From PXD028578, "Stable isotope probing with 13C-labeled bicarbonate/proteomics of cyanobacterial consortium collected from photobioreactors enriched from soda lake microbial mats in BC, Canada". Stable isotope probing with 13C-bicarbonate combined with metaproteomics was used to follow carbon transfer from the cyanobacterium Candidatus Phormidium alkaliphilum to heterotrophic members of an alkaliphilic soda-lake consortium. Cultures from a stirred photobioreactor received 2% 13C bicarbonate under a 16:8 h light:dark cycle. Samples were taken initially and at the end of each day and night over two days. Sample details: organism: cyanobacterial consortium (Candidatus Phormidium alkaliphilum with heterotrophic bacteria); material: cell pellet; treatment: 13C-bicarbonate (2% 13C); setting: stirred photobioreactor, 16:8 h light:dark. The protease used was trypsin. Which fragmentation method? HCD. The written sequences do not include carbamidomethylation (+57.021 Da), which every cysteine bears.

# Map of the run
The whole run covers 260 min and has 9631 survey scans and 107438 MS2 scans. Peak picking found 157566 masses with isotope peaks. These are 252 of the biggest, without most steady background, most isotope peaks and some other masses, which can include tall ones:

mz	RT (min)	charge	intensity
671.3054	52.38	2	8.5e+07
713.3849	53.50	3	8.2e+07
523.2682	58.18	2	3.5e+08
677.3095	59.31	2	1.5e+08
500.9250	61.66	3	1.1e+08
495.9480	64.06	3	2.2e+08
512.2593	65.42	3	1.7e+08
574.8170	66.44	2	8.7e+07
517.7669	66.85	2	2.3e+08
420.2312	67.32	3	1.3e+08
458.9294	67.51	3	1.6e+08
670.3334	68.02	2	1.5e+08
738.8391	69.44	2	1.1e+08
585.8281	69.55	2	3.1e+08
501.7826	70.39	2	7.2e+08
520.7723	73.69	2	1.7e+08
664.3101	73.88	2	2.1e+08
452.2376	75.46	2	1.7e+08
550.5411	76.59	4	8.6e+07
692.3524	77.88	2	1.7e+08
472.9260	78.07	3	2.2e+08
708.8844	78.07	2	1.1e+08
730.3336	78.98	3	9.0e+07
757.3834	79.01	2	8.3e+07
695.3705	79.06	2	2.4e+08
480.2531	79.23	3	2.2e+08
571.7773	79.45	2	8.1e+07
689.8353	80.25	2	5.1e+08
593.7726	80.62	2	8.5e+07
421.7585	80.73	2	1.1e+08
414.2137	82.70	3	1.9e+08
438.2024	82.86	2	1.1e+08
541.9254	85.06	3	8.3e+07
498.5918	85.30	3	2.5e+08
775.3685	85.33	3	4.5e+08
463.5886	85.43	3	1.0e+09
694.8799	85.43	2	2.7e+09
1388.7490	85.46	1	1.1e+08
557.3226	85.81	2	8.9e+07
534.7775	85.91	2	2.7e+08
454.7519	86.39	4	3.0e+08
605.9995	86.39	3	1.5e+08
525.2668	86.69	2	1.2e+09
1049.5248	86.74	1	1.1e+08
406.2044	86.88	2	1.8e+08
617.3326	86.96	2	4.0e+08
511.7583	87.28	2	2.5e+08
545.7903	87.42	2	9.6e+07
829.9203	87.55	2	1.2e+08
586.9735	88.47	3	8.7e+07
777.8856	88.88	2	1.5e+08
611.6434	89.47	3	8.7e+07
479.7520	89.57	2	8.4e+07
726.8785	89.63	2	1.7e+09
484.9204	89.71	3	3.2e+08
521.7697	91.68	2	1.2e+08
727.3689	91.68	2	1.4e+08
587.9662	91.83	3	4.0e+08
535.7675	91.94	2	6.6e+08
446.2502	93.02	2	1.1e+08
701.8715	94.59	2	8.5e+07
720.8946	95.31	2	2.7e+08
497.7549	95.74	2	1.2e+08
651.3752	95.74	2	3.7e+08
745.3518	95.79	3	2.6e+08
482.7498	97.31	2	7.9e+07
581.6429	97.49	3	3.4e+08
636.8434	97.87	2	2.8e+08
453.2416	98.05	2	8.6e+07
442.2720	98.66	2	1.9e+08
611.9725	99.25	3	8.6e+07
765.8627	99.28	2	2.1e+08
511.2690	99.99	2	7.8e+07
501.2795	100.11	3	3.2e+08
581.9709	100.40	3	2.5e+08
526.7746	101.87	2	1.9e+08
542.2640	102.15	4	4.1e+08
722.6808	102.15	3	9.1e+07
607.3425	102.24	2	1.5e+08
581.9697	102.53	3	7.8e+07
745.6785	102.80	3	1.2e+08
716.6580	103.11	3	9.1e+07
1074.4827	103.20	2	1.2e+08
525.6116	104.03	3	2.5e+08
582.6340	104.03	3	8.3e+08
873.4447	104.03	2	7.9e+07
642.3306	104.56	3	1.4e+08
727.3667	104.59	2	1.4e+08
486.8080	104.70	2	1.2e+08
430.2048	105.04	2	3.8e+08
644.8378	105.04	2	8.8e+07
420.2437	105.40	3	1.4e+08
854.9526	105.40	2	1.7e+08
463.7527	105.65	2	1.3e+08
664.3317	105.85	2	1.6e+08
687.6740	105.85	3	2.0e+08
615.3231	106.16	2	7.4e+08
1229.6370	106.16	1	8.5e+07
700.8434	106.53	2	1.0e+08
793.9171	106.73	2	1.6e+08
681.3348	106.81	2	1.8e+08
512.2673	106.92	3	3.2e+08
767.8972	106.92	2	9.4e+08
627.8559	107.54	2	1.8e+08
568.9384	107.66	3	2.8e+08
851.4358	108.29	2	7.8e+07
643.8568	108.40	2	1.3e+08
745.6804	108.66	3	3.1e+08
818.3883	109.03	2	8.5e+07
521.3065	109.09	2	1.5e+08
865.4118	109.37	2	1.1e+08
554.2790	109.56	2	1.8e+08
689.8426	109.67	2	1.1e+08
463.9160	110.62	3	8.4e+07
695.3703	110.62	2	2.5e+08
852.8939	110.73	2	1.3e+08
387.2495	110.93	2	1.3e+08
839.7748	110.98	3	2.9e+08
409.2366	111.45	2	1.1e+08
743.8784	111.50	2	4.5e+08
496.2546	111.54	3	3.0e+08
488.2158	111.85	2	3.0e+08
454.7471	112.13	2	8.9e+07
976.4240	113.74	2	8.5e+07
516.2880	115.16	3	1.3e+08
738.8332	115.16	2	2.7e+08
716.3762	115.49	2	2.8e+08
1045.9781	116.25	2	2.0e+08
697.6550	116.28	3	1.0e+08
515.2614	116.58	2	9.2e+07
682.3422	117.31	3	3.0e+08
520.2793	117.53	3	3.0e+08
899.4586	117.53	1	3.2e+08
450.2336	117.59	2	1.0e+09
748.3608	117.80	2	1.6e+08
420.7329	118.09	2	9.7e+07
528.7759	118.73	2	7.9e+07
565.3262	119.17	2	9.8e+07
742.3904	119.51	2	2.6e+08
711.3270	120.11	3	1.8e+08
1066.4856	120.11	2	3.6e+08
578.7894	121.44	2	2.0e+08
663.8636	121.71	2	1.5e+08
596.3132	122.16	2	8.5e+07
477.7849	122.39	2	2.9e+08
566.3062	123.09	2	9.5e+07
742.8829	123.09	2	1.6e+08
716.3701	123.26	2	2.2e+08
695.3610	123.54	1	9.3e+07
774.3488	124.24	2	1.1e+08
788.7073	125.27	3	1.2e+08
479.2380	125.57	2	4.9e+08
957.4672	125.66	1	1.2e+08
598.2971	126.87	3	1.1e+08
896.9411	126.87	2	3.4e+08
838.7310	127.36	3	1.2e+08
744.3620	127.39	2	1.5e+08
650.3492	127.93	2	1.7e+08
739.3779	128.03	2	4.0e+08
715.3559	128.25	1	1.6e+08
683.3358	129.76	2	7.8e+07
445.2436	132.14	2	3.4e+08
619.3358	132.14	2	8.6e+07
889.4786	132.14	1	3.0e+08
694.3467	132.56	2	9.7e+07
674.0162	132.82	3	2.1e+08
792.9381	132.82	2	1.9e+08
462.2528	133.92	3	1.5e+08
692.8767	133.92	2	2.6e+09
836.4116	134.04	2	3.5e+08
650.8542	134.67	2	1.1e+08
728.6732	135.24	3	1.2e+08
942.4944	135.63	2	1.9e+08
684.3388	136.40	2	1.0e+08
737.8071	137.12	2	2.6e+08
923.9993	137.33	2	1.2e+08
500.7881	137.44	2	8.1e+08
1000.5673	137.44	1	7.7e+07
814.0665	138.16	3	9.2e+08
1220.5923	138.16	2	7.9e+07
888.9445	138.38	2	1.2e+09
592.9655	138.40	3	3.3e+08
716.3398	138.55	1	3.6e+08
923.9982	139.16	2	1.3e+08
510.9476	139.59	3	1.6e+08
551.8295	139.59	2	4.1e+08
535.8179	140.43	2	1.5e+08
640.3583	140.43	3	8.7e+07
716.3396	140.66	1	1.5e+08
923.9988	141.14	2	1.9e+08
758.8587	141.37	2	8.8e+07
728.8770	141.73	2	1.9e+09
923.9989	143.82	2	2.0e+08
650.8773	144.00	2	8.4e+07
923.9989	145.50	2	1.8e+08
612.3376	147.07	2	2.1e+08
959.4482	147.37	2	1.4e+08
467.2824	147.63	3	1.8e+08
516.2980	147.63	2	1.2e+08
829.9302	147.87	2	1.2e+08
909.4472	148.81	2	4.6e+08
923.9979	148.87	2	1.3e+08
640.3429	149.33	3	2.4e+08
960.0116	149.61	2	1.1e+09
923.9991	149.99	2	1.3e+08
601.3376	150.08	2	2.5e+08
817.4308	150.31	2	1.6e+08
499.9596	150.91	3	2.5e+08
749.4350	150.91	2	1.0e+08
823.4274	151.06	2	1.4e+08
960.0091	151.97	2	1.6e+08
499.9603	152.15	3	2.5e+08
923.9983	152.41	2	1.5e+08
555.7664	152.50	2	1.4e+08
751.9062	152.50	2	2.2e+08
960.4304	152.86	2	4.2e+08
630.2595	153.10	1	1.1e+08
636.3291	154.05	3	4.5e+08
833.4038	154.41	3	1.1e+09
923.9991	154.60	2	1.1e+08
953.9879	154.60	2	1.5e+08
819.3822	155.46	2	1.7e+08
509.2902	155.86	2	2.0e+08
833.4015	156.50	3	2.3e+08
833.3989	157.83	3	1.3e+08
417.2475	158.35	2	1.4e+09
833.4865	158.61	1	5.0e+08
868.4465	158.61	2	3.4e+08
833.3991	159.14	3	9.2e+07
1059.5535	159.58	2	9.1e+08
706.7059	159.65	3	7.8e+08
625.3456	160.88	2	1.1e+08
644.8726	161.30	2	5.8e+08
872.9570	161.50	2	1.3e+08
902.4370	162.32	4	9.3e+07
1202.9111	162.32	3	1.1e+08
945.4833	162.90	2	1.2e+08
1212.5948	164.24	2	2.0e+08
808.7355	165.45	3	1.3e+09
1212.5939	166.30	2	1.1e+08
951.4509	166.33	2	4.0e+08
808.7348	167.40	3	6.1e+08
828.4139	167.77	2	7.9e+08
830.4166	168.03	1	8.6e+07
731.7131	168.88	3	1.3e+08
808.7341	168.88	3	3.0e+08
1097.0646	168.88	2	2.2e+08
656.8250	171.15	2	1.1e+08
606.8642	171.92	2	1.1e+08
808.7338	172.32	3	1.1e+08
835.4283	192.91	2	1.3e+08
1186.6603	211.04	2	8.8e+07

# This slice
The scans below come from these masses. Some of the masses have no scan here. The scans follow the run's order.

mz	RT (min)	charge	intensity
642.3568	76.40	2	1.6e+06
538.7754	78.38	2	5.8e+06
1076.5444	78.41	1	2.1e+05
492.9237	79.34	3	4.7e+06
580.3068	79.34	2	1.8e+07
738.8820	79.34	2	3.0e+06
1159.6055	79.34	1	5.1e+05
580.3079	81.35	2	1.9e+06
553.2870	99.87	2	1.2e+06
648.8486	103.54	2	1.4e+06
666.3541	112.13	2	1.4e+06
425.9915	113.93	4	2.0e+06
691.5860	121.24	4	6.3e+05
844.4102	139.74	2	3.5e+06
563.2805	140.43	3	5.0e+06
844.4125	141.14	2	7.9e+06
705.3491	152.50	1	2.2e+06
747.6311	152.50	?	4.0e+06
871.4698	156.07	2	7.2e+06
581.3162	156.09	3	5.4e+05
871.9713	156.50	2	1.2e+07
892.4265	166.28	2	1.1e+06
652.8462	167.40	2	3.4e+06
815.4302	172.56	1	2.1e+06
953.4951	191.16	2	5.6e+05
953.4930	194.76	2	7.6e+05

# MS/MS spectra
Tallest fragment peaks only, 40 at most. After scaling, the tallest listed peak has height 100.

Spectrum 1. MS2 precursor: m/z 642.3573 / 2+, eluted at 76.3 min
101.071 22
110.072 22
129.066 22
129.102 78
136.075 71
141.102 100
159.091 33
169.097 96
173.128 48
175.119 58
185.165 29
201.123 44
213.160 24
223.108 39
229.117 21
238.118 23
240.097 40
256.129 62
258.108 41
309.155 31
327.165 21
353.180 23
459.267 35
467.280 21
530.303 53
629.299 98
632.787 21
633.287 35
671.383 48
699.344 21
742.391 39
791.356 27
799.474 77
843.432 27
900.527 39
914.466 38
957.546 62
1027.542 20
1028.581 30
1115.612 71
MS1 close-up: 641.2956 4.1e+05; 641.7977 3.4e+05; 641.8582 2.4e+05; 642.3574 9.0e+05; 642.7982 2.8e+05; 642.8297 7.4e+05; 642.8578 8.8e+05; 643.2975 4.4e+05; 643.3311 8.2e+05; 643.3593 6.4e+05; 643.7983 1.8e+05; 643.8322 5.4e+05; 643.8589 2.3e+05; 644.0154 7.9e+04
Call: PASAGTGVIAGGAVR, very high, 99%
Peak assignments: 101.071 internal AG-CO, 129.066 internal AG, 141.102 a2+, 169.097 b2+, 175.119 y1+, 185.165 internal VI-CO, 213.160 internal VI, 238.118 b3-H2O+, 256.129 b3+, 309.155 b4-H2O+, 327.165 b4+, 459.267 y5+, 530.303 y6+, 799.474 y9+, 900.527 y10+, 957.546 y11+, 1028.581 y12+, 1115.612 y13+

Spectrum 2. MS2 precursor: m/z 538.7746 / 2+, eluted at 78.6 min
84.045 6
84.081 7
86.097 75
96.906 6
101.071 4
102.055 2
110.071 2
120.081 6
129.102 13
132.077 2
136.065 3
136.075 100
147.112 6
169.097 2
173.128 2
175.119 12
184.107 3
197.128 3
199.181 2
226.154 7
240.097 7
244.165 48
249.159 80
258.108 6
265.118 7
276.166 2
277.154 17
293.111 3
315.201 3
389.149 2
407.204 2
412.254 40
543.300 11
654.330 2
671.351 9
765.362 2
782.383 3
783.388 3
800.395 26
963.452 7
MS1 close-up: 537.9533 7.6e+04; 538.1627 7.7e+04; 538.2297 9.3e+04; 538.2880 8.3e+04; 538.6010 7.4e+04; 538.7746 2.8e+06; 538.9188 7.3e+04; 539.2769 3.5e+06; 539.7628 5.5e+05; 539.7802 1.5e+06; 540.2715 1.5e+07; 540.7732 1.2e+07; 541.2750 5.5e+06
Call: LYEQMPAPK, very high, 99%
Peak assignments: 84.045 imm. E-H2O, 84.081 imm. K-NH3, 86.097 imm. L/I, 101.071 imm. Q, 102.055 imm. E, 129.102 y1-H2O+, 136.075 imm. Y, 147.112 y1+, 169.097 internal PA, 226.154 y2-H2O+, 240.097 internal EQ-H2O, 244.165 y2+, 249.159 a2+, 258.108 internal EQ, 265.118 internal YE-CO, 277.154 b2+, 293.111 internal YE, 315.201 y3+, 389.149 internal EQM, 412.254 y4+, 543.300 y5+, 654.330 y6-NH3+, 671.351 y6+, 782.383 y7-H2O+, 800.395 y7+, 963.452 y8+

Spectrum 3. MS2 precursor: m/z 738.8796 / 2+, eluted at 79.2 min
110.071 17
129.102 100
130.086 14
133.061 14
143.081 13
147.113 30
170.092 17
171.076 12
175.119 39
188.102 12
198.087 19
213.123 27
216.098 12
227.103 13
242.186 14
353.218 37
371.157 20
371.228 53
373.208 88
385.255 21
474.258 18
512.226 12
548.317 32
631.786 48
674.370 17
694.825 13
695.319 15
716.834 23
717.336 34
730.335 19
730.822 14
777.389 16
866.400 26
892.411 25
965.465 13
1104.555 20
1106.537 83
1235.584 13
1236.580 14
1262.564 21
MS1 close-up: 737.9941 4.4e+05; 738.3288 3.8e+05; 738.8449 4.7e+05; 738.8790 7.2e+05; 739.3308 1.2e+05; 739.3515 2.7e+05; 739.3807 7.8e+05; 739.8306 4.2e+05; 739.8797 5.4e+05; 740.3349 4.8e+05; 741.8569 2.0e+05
Call: KLEPGYN(+0.98)SLTPEK, high, 95%
Peak assignments: 129.102 y1-H2O+, 130.086 y1-NH3+, 147.113 y1+, 242.186 b2+, 353.218 b3-H2O+, 371.228 b3+, 373.208 y3+, 474.258 y4+, 674.370 y6+, 1104.555 b10+, 1106.537 y10+, 1235.584 y11+, 1236.580 y11+ iso1

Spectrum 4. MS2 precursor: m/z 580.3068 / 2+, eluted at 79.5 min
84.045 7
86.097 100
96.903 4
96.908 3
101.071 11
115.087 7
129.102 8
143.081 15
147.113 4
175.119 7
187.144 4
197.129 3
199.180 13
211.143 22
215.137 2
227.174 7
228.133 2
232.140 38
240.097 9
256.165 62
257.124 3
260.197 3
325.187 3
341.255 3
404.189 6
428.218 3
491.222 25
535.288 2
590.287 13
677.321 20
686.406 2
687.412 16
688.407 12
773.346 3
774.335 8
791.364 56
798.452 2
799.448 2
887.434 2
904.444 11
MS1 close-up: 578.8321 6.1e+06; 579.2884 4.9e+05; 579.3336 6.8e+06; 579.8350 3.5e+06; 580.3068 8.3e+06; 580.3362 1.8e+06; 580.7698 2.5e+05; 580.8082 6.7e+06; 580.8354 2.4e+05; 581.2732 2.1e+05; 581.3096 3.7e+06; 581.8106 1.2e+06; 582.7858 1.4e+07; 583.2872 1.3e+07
Call: AALINSVSGDGR, very high, 99%
Peak assignments: 86.097 imm. L/I, 115.087 a2+, 143.081 b2+, 175.119 y1+, 199.180 internal LI-CO, 227.174 internal LI, 228.133 internal IN, 232.140 y2+, 256.165 b3+, 404.189 y4+, 491.222 y5+, 590.287 y6+, 677.321 y7+, 773.346 y8-H2O+, 774.335 y8-NH3+, 791.364 y8+, 904.444 y9+

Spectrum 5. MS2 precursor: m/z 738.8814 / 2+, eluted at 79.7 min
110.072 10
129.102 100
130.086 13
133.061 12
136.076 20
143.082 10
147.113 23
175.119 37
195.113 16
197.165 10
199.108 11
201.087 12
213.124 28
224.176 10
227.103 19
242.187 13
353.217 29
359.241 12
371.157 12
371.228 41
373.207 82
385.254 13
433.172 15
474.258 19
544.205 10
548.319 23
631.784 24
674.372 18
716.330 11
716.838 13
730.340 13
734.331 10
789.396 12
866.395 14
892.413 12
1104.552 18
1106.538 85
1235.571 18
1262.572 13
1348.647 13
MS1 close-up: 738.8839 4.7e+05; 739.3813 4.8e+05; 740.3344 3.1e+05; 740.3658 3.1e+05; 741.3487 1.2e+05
Same precursor as scan 3. The peaks in common include scan 3's b3+, b10+, y1+, y3+, y4+, y6+, y10+ and y11+.
Call: KLEPGYN(+0.98)SLTPEK, very high, 99%
Peak assignments: 129.102 y1-H2O+, 130.086 y1-NH3+, 136.076 imm. Y, 147.113 y1+, 199.108 internal TP, 224.176 b2-H2O+, 227.103 internal EP, 242.187 b2+, 353.217 b3-H2O+, 371.228 b3+, 373.207 y3+, 433.172 internal PGYN(+0.98), 474.258 y4+, 674.372 y6+, 789.396 y7+, 1104.552 b10+, 1106.538 y10+, 1235.571 y11+, 1348.647 y12+

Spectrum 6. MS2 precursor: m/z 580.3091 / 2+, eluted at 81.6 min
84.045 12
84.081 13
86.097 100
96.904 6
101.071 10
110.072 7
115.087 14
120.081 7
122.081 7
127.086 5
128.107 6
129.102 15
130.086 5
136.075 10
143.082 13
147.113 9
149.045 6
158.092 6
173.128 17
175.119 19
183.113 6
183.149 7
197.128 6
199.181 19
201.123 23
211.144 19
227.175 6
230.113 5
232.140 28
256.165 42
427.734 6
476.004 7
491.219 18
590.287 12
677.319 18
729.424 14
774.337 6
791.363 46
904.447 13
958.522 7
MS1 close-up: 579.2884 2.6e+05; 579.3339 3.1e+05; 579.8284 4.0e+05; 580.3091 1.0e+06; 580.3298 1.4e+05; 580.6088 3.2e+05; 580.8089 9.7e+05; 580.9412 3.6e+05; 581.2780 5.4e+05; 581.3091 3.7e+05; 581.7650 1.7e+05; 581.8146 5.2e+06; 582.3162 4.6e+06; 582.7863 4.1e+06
The same precursor as scan 4, but 2 min later. Shared peaks include that scan's b3+, y1+, y2+, y5+, y6+, y7+, y8+ and y9+.
Call: AALINSVSGDGR, very high, 99%
Peak assignments: 86.097 imm. L/I, 115.087 a2+, 143.082 b2+, 158.092 y1-NH3+, 175.119 y1+, 199.181 internal LI-CO, 227.175 internal LI, 232.140 y2+, 256.165 b3+, 491.219 y5+, 590.287 y6+, 677.319 y7+, 774.337 y8-NH3+, 791.363 y8+, 904.447 y9+

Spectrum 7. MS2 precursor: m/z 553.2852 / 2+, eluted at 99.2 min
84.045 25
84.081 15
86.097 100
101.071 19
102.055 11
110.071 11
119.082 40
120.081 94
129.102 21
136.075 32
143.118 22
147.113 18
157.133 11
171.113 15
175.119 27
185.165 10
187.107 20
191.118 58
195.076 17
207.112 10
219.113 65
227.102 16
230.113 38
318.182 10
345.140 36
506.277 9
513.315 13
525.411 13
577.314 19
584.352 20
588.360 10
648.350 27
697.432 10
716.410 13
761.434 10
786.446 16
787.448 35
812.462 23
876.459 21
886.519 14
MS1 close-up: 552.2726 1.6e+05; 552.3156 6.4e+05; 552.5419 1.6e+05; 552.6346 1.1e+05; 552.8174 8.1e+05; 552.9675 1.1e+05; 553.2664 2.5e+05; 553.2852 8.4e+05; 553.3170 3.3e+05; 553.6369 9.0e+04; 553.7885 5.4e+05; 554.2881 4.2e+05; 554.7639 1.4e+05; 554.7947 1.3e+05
Call: unassigned

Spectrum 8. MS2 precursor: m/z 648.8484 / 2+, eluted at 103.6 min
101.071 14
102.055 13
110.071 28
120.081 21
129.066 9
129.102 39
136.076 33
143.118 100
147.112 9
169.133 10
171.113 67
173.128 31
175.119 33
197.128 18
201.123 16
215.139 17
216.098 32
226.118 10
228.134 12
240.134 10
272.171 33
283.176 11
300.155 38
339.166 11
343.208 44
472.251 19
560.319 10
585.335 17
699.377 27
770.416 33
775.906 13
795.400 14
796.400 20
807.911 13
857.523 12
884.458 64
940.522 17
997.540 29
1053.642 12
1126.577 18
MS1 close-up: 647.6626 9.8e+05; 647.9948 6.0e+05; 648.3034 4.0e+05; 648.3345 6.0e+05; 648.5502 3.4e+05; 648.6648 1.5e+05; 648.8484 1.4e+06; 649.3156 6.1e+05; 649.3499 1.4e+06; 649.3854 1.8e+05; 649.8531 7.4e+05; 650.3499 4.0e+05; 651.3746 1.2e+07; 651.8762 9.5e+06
Call: AVELNANLEAPR, very high, 99%
Peak assignments: 102.055 imm. E, 143.118 a2+, 171.113 b2+, 175.119 y1+, 228.134 internal LN, 272.171 y2+, 300.155 b3+, 343.208 y3+, 472.251 y4+, 585.335 y5+, 699.377 y6+, 770.416 y7+, 884.458 y8+, 997.540 y9+, 1126.577 y10+

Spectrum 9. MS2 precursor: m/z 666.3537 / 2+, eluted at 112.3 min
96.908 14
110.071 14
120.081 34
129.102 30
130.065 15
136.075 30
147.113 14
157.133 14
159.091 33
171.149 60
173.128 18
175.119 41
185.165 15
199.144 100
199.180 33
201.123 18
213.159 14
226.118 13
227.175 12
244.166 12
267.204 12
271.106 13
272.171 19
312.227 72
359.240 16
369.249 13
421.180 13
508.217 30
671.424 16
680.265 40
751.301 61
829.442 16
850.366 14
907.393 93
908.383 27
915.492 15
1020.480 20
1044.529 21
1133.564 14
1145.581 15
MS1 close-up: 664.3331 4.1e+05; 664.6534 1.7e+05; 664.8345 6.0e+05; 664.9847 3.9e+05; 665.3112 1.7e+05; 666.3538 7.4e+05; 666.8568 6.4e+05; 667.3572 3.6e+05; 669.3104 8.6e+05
Call: VVLIGVAGDSGCGK, very high, 99%
Peak assignments: 129.102 y1-H2O+, 147.113 y1+, 171.149 a2+, 185.165 internal VL-CO, 199.144 b2+, 199.180 internal LI-CO, 213.159 internal VL, 227.175 internal LI, 312.227 b3+, 508.217 y5+, 680.265 y7+, 751.301 y8+, 850.366 y9+, 907.393 y10+, 1020.480 y11+, 1133.564 y12+

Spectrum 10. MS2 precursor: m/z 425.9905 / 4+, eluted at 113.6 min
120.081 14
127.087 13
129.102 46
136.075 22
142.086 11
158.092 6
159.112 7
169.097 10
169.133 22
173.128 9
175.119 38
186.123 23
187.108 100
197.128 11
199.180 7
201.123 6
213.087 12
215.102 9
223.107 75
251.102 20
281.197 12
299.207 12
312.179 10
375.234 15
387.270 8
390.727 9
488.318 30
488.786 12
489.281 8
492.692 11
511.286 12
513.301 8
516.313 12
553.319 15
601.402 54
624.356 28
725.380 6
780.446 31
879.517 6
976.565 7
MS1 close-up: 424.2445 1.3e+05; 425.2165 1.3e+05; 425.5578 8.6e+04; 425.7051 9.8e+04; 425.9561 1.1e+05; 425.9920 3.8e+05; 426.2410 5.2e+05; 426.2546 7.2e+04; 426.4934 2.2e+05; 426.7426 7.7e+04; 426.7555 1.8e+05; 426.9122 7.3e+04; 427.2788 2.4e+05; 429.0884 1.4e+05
Call: DVGKLPDPVGVAQLHR, very high, 99%
Peak assignments: 158.092 y1-NH3+, 175.119 y1+, 187.108 a2+, 215.102 b2+, 299.207 internal GKL, 312.179 y2+, 390.727 y7++, 488.786 y9++, 513.301 b5+, 553.319 y4+, 624.356 y5+, 725.380 b7+, 780.446 y7+, 879.517 y8+, 976.565 y9+

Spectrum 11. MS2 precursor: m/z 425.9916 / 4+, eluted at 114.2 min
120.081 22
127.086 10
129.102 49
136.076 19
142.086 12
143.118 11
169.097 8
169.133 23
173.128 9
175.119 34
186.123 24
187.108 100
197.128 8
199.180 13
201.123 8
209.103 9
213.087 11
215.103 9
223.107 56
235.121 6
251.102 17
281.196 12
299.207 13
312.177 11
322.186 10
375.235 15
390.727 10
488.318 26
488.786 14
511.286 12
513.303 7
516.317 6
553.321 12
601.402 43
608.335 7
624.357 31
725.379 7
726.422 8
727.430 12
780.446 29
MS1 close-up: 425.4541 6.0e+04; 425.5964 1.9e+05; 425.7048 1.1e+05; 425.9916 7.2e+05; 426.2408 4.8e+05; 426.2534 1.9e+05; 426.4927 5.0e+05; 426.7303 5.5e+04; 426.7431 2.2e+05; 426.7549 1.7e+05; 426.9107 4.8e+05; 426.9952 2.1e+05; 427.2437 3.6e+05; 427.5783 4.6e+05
The same precursor as scan 10. Shared peaks include scan 10's b7+, y1+, y2+, y4+, y5+, y7+, y7++ and y9++.
Call: DVGKLPDPVGVAQLHR, very high, 99%
Peak assignments: 175.119 y1+, 187.108 a2+, 215.103 b2+, 299.207 internal GKL, 312.177 y2+, 390.727 y7++, 488.786 y9++, 513.303 b5+, 553.321 y4+, 624.357 y5+, 725.379 b7+, 780.446 y7+

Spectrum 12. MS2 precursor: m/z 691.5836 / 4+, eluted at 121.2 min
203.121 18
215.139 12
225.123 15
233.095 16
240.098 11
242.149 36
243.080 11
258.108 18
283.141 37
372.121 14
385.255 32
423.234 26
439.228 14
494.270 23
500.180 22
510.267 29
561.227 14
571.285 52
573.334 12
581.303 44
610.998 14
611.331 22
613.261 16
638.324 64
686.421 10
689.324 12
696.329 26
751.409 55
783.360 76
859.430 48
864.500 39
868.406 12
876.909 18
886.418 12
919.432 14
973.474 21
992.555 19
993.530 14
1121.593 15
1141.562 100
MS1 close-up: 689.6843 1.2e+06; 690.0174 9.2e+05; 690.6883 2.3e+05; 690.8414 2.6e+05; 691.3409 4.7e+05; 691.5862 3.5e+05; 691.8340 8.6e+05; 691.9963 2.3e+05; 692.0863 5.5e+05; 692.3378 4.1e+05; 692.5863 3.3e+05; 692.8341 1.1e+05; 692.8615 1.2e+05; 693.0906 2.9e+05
Call: MVKPYQGDPQMGHLSTPISDSAFTR, high, 90%
Peak assignments: 203.121 a2+, 423.234 y3+, 439.228 internal HLST, 494.270 y4+, 561.227 internal PYQGD, 581.303 y5+, 696.329 y6+, 783.360 y7+, 876.909 b16-H2O++, 919.432 b8+

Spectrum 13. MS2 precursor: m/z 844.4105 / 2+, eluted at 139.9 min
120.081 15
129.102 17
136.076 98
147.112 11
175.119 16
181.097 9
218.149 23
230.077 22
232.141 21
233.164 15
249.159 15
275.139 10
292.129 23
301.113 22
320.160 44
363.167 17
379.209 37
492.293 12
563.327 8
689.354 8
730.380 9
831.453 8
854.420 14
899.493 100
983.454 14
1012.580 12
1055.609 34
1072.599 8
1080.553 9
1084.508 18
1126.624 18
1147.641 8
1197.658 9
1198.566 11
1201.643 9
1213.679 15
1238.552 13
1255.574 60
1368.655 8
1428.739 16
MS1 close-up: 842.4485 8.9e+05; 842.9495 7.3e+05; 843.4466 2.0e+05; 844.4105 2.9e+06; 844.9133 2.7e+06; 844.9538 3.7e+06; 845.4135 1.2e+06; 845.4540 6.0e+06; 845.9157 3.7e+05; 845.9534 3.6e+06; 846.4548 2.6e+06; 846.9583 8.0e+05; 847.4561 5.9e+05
Call: NDAWEQLKNELEAK, high, 90%
Peak assignments: 129.102 y1-H2O+, 147.112 y1+, 218.149 y2+, 230.077 b2+, 301.113 b3+, 831.453 y7+, 1072.599 y9+, 1201.643 y10+

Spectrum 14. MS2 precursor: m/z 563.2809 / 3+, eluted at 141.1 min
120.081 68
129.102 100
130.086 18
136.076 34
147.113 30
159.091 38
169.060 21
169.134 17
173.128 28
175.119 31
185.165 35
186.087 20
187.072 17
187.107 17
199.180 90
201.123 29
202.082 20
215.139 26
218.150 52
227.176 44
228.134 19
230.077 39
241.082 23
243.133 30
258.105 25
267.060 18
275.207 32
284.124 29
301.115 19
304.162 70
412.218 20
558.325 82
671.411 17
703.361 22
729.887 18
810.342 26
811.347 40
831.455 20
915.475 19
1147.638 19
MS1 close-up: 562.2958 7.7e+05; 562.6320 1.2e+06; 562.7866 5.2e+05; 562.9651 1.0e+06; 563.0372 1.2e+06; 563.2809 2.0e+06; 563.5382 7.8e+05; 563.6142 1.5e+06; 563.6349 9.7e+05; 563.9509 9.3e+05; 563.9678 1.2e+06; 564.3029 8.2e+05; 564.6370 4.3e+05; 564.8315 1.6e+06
Same neutral mass as scan 13, at another charge. Shared peaks include that scan's b2+, b3+, y1+, y2+ and y7+.
Call: NDAWEQLKNELEAK, high, 90%
Peak assignments: 129.102 y1-H2O+, 130.086 y1-NH3+, 147.113 y1+, 159.091 imm. W, 201.123 y2-NH3+, 202.082 a2+, 218.150 y2+, 230.077 b2+, 301.115 b3+, 703.361 y6+, 729.887 y12++, 831.455 y7+

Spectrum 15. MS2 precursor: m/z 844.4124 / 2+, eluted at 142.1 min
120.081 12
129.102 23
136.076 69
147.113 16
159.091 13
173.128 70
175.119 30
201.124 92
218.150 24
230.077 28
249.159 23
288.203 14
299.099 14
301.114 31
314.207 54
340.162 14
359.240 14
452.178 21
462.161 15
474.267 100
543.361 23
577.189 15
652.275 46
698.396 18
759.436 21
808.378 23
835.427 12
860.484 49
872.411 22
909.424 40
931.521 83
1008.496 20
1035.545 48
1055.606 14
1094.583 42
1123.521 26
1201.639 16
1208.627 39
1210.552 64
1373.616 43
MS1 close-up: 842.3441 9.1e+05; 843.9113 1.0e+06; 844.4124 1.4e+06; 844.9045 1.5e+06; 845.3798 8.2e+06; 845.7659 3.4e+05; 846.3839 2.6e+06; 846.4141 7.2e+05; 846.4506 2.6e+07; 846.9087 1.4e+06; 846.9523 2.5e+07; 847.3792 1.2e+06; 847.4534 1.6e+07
Call: SNGGYNYATTDLAALR picked at isotope +1, high, 90%
Peak assignments: 136.076 imm. Y, 175.119 y1+, 288.203 y2+, 299.099 b4-NH3+, 359.240 y3+, 462.161 b5-NH3+, 543.361 y5+, 759.436 y7+, 860.484 y8+, 931.521 y9+, 1094.583 y10+, 1208.627 y11+

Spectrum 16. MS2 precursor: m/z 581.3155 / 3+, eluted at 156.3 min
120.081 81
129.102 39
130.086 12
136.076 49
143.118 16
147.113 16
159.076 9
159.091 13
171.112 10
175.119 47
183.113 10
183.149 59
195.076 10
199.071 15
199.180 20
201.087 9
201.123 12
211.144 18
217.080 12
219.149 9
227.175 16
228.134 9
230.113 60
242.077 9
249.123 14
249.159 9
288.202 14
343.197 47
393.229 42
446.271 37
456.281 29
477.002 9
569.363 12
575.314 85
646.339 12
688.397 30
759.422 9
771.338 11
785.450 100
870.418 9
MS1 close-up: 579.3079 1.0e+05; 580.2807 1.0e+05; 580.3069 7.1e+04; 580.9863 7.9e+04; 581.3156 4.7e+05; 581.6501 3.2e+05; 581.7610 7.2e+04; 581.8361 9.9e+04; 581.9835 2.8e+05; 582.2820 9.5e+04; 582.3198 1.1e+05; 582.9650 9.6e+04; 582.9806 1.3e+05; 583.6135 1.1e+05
Call: TQIILGDSEPIESALR, very high, 99%
Peak assignments: 143.118 internal LG-CO, 159.076 internal SA, 171.112 internal LG, 175.119 y1+, 183.149 internal PI-CO, 199.071 internal SE-H2O, 199.180 internal II-CO, 211.144 internal PI, 217.080 internal SE, 227.175 internal II, 230.113 b2+, 288.202 y2+, 343.197 b3+, 393.229 y7++, 446.271 y4+, 456.281 b4+, 569.363 b5+, 575.314 y5+, 688.397 y6+, 785.450 y7+

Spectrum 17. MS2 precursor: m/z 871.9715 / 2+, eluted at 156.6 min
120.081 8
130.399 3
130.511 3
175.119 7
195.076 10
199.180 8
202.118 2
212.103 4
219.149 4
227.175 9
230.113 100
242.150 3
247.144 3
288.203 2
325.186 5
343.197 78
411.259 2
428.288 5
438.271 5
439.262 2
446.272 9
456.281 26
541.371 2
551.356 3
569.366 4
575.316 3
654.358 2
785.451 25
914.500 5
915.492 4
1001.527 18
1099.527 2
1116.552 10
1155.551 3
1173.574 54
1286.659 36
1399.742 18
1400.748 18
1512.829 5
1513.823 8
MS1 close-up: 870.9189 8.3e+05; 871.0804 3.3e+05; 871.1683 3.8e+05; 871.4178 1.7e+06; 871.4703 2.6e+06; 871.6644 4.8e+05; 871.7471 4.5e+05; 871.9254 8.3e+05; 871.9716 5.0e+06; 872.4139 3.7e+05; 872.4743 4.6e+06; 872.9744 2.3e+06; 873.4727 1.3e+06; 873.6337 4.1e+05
Call: TQIILGDSEPIESALR picked at isotope +1, very high, 99%
Peak assignments: 175.119 y1+, 199.180 internal II-CO, 202.118 a2+, 212.103 b2-H2O+, 227.175 internal II, 230.113 b2+, 242.150 internal QI, 288.203 y2+, 325.186 b3-H2O+, 343.197 b3+, 428.288 a4+, 438.271 b4-H2O+, 446.272 y4+, 456.281 b4+, 541.371 a5+, 551.356 b5-H2O+, 569.366 b5+, 575.316 y5+, 785.451 y7+, 914.500 y8+, 1001.527 y9+, 1099.527 y10-NH3+, 1116.552 y10+, 1173.574 y11+, 1286.659 y12+, 1399.742 y13+, 1400.748 y13+ iso1, 1512.829 y14+, 1513.823 y14+ iso1

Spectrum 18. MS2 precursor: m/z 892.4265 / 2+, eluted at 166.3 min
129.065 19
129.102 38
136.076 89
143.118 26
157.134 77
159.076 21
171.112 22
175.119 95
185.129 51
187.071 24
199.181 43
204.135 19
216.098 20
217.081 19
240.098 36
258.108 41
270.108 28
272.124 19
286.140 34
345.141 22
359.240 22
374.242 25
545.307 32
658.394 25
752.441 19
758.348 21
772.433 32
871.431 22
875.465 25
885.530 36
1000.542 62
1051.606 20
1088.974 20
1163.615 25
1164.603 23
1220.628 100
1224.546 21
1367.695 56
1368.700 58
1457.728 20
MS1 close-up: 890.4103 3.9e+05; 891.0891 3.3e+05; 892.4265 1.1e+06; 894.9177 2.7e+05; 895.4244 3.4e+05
Call: ASEQFGYDLDLGEIAR, high, 90%
Peak assignments: 136.076 imm. Y, 159.076 b2+, 175.119 y1+, 270.108 b3-H2O+, 286.140 internal DLG, 345.141 internal SEQ, 359.240 y3+, 545.307 y5+, 658.394 y6+, 1164.603 y10+, 1368.700 y12+

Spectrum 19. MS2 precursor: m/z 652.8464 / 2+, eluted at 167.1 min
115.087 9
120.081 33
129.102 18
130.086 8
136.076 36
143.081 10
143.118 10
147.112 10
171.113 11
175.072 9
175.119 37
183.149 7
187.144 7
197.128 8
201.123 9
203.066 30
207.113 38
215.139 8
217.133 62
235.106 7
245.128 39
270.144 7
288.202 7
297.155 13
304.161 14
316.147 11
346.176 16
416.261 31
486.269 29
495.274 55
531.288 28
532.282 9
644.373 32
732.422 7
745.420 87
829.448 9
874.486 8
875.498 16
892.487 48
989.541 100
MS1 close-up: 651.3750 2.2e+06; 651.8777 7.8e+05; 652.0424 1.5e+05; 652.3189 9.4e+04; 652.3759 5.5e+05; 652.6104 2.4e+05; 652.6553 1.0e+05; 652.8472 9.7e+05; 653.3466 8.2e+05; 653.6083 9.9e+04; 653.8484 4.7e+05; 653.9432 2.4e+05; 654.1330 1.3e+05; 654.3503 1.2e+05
Call: SDLPFTLDQLR, high, 95%
Peak assignments: 120.081 imm. F, 175.072 a2+, 175.119 y1+, 187.144 internal TL-CO, 197.128 internal TL-H2O, 203.066 b2+, 215.139 internal TL, 217.133 internal PF-CO, 245.128 internal PF, 288.202 y2+, 316.147 b3+, 346.176 internal PFT, 416.261 y3+, 486.269 y8-H2O++, 495.274 y8++, 531.288 y4+, 644.373 y5+, 745.420 y6+, 892.487 y7+, 989.541 y8+

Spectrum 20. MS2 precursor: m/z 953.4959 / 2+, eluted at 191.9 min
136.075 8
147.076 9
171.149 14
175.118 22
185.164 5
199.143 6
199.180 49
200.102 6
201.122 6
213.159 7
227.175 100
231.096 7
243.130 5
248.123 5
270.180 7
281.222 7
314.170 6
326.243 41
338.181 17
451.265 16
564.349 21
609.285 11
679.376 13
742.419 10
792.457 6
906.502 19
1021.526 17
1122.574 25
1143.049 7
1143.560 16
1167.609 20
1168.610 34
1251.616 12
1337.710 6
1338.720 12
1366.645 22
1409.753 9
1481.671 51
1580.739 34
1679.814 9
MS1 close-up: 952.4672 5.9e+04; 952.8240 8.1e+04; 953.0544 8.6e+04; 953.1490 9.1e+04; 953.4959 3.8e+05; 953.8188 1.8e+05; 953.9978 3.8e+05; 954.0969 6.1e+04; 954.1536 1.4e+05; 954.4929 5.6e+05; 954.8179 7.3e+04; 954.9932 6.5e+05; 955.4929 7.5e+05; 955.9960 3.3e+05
Call: LLVVDDETDNLDLLYR, very high, 99%
Peak assignments: 136.075 imm. Y, 171.149 internal VV-CO, 175.118 y1+, 185.164 internal LV-CO, 199.143 internal VV, 199.180 a2+, 213.159 internal LV, 227.175 b2+, 231.096 internal ET, 314.170 internal VVD, 326.243 b3+, 338.181 y2+, 451.265 y3+, 564.349 y4+, 679.376 y5+, 792.457 y6+, 906.502 y7+, 1021.526 y8+, 1122.574 y9+, 1251.616 y10+, 1366.645 y11+, 1481.671 y12+, 1580.739 y13+, 1679.814 y14+

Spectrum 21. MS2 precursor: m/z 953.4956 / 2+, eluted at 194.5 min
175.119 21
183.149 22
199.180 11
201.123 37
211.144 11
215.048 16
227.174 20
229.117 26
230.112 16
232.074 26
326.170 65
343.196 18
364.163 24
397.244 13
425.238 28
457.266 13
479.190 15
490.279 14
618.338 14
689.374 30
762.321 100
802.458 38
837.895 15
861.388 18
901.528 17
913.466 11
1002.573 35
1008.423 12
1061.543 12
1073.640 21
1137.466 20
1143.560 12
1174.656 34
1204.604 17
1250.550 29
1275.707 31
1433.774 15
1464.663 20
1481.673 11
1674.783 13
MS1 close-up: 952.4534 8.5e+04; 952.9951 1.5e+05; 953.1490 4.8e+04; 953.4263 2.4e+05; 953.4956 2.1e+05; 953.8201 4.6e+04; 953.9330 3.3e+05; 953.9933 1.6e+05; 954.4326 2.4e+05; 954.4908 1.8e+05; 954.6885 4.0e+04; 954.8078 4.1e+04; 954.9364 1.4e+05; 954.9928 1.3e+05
Call: DLAGDGTTTATVLAQAMIR picked at isotope +1, high, 90%
Peak assignments: 175.119 y1+, 201.123 a2+, 229.117 b2+, 490.279 y4+, 618.338 y5+, 689.374 y6+, 802.458 y7+, 901.528 y8+, 1002.573 y9+, 1174.656 y11+, 1275.707 y12+, 1433.774 y14+
Probable second peptide in the scan: ACPLDVLEM(+15.99)VPWDGCK (2+), giving 232.074 b2+, 364.163 y3+, 479.190 y4+, 762.321 y6+, 861.388 y7+, 1008.423 y8+, 1137.466 y9+, 1250.550 y10+, 1674.783 y14+

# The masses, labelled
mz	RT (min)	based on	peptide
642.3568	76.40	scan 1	PASAGTGVIAGGAVR
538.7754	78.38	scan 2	LYEQMPAPK
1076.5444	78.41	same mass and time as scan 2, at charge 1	LYEQMPAPK
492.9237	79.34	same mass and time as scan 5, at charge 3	KLEPGYN(+0.98)SLTPEK
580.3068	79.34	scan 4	AALINSVSGDGR
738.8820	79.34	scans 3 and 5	KLEPGYN(+0.98)SLTPEK
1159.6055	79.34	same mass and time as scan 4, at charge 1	AALINSVSGDGR
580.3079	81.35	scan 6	AALINSVSGDGR
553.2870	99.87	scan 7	unlabelled
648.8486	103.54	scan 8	AVELNANLEAPR
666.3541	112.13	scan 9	VVLIGVAGDSGCGK
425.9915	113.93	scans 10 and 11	DVGKLPDPVGVAQLHR
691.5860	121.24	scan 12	MVKPYQGDPQMGHLSTPISDSAFTR
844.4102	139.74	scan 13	NDAWEQLKNELEAK
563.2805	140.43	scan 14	NDAWEQLKNELEAK
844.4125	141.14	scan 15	SNGGYNYATTDLAALR picked at isotope +1
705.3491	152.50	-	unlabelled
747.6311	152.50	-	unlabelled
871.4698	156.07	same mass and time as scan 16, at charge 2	TQIILGDSEPIESALR
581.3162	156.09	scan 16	TQIILGDSEPIESALR
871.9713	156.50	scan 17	TQIILGDSEPIESALR picked at isotope +1
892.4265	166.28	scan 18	ASEQFGYDLDLGEIAR
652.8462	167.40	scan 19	SDLPFTLDQLR
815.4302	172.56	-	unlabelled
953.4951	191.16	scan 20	LLVVDDETDNLDLLYR
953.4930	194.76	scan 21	DLAGDGTTTATVLAQAMIR picked at isotope +1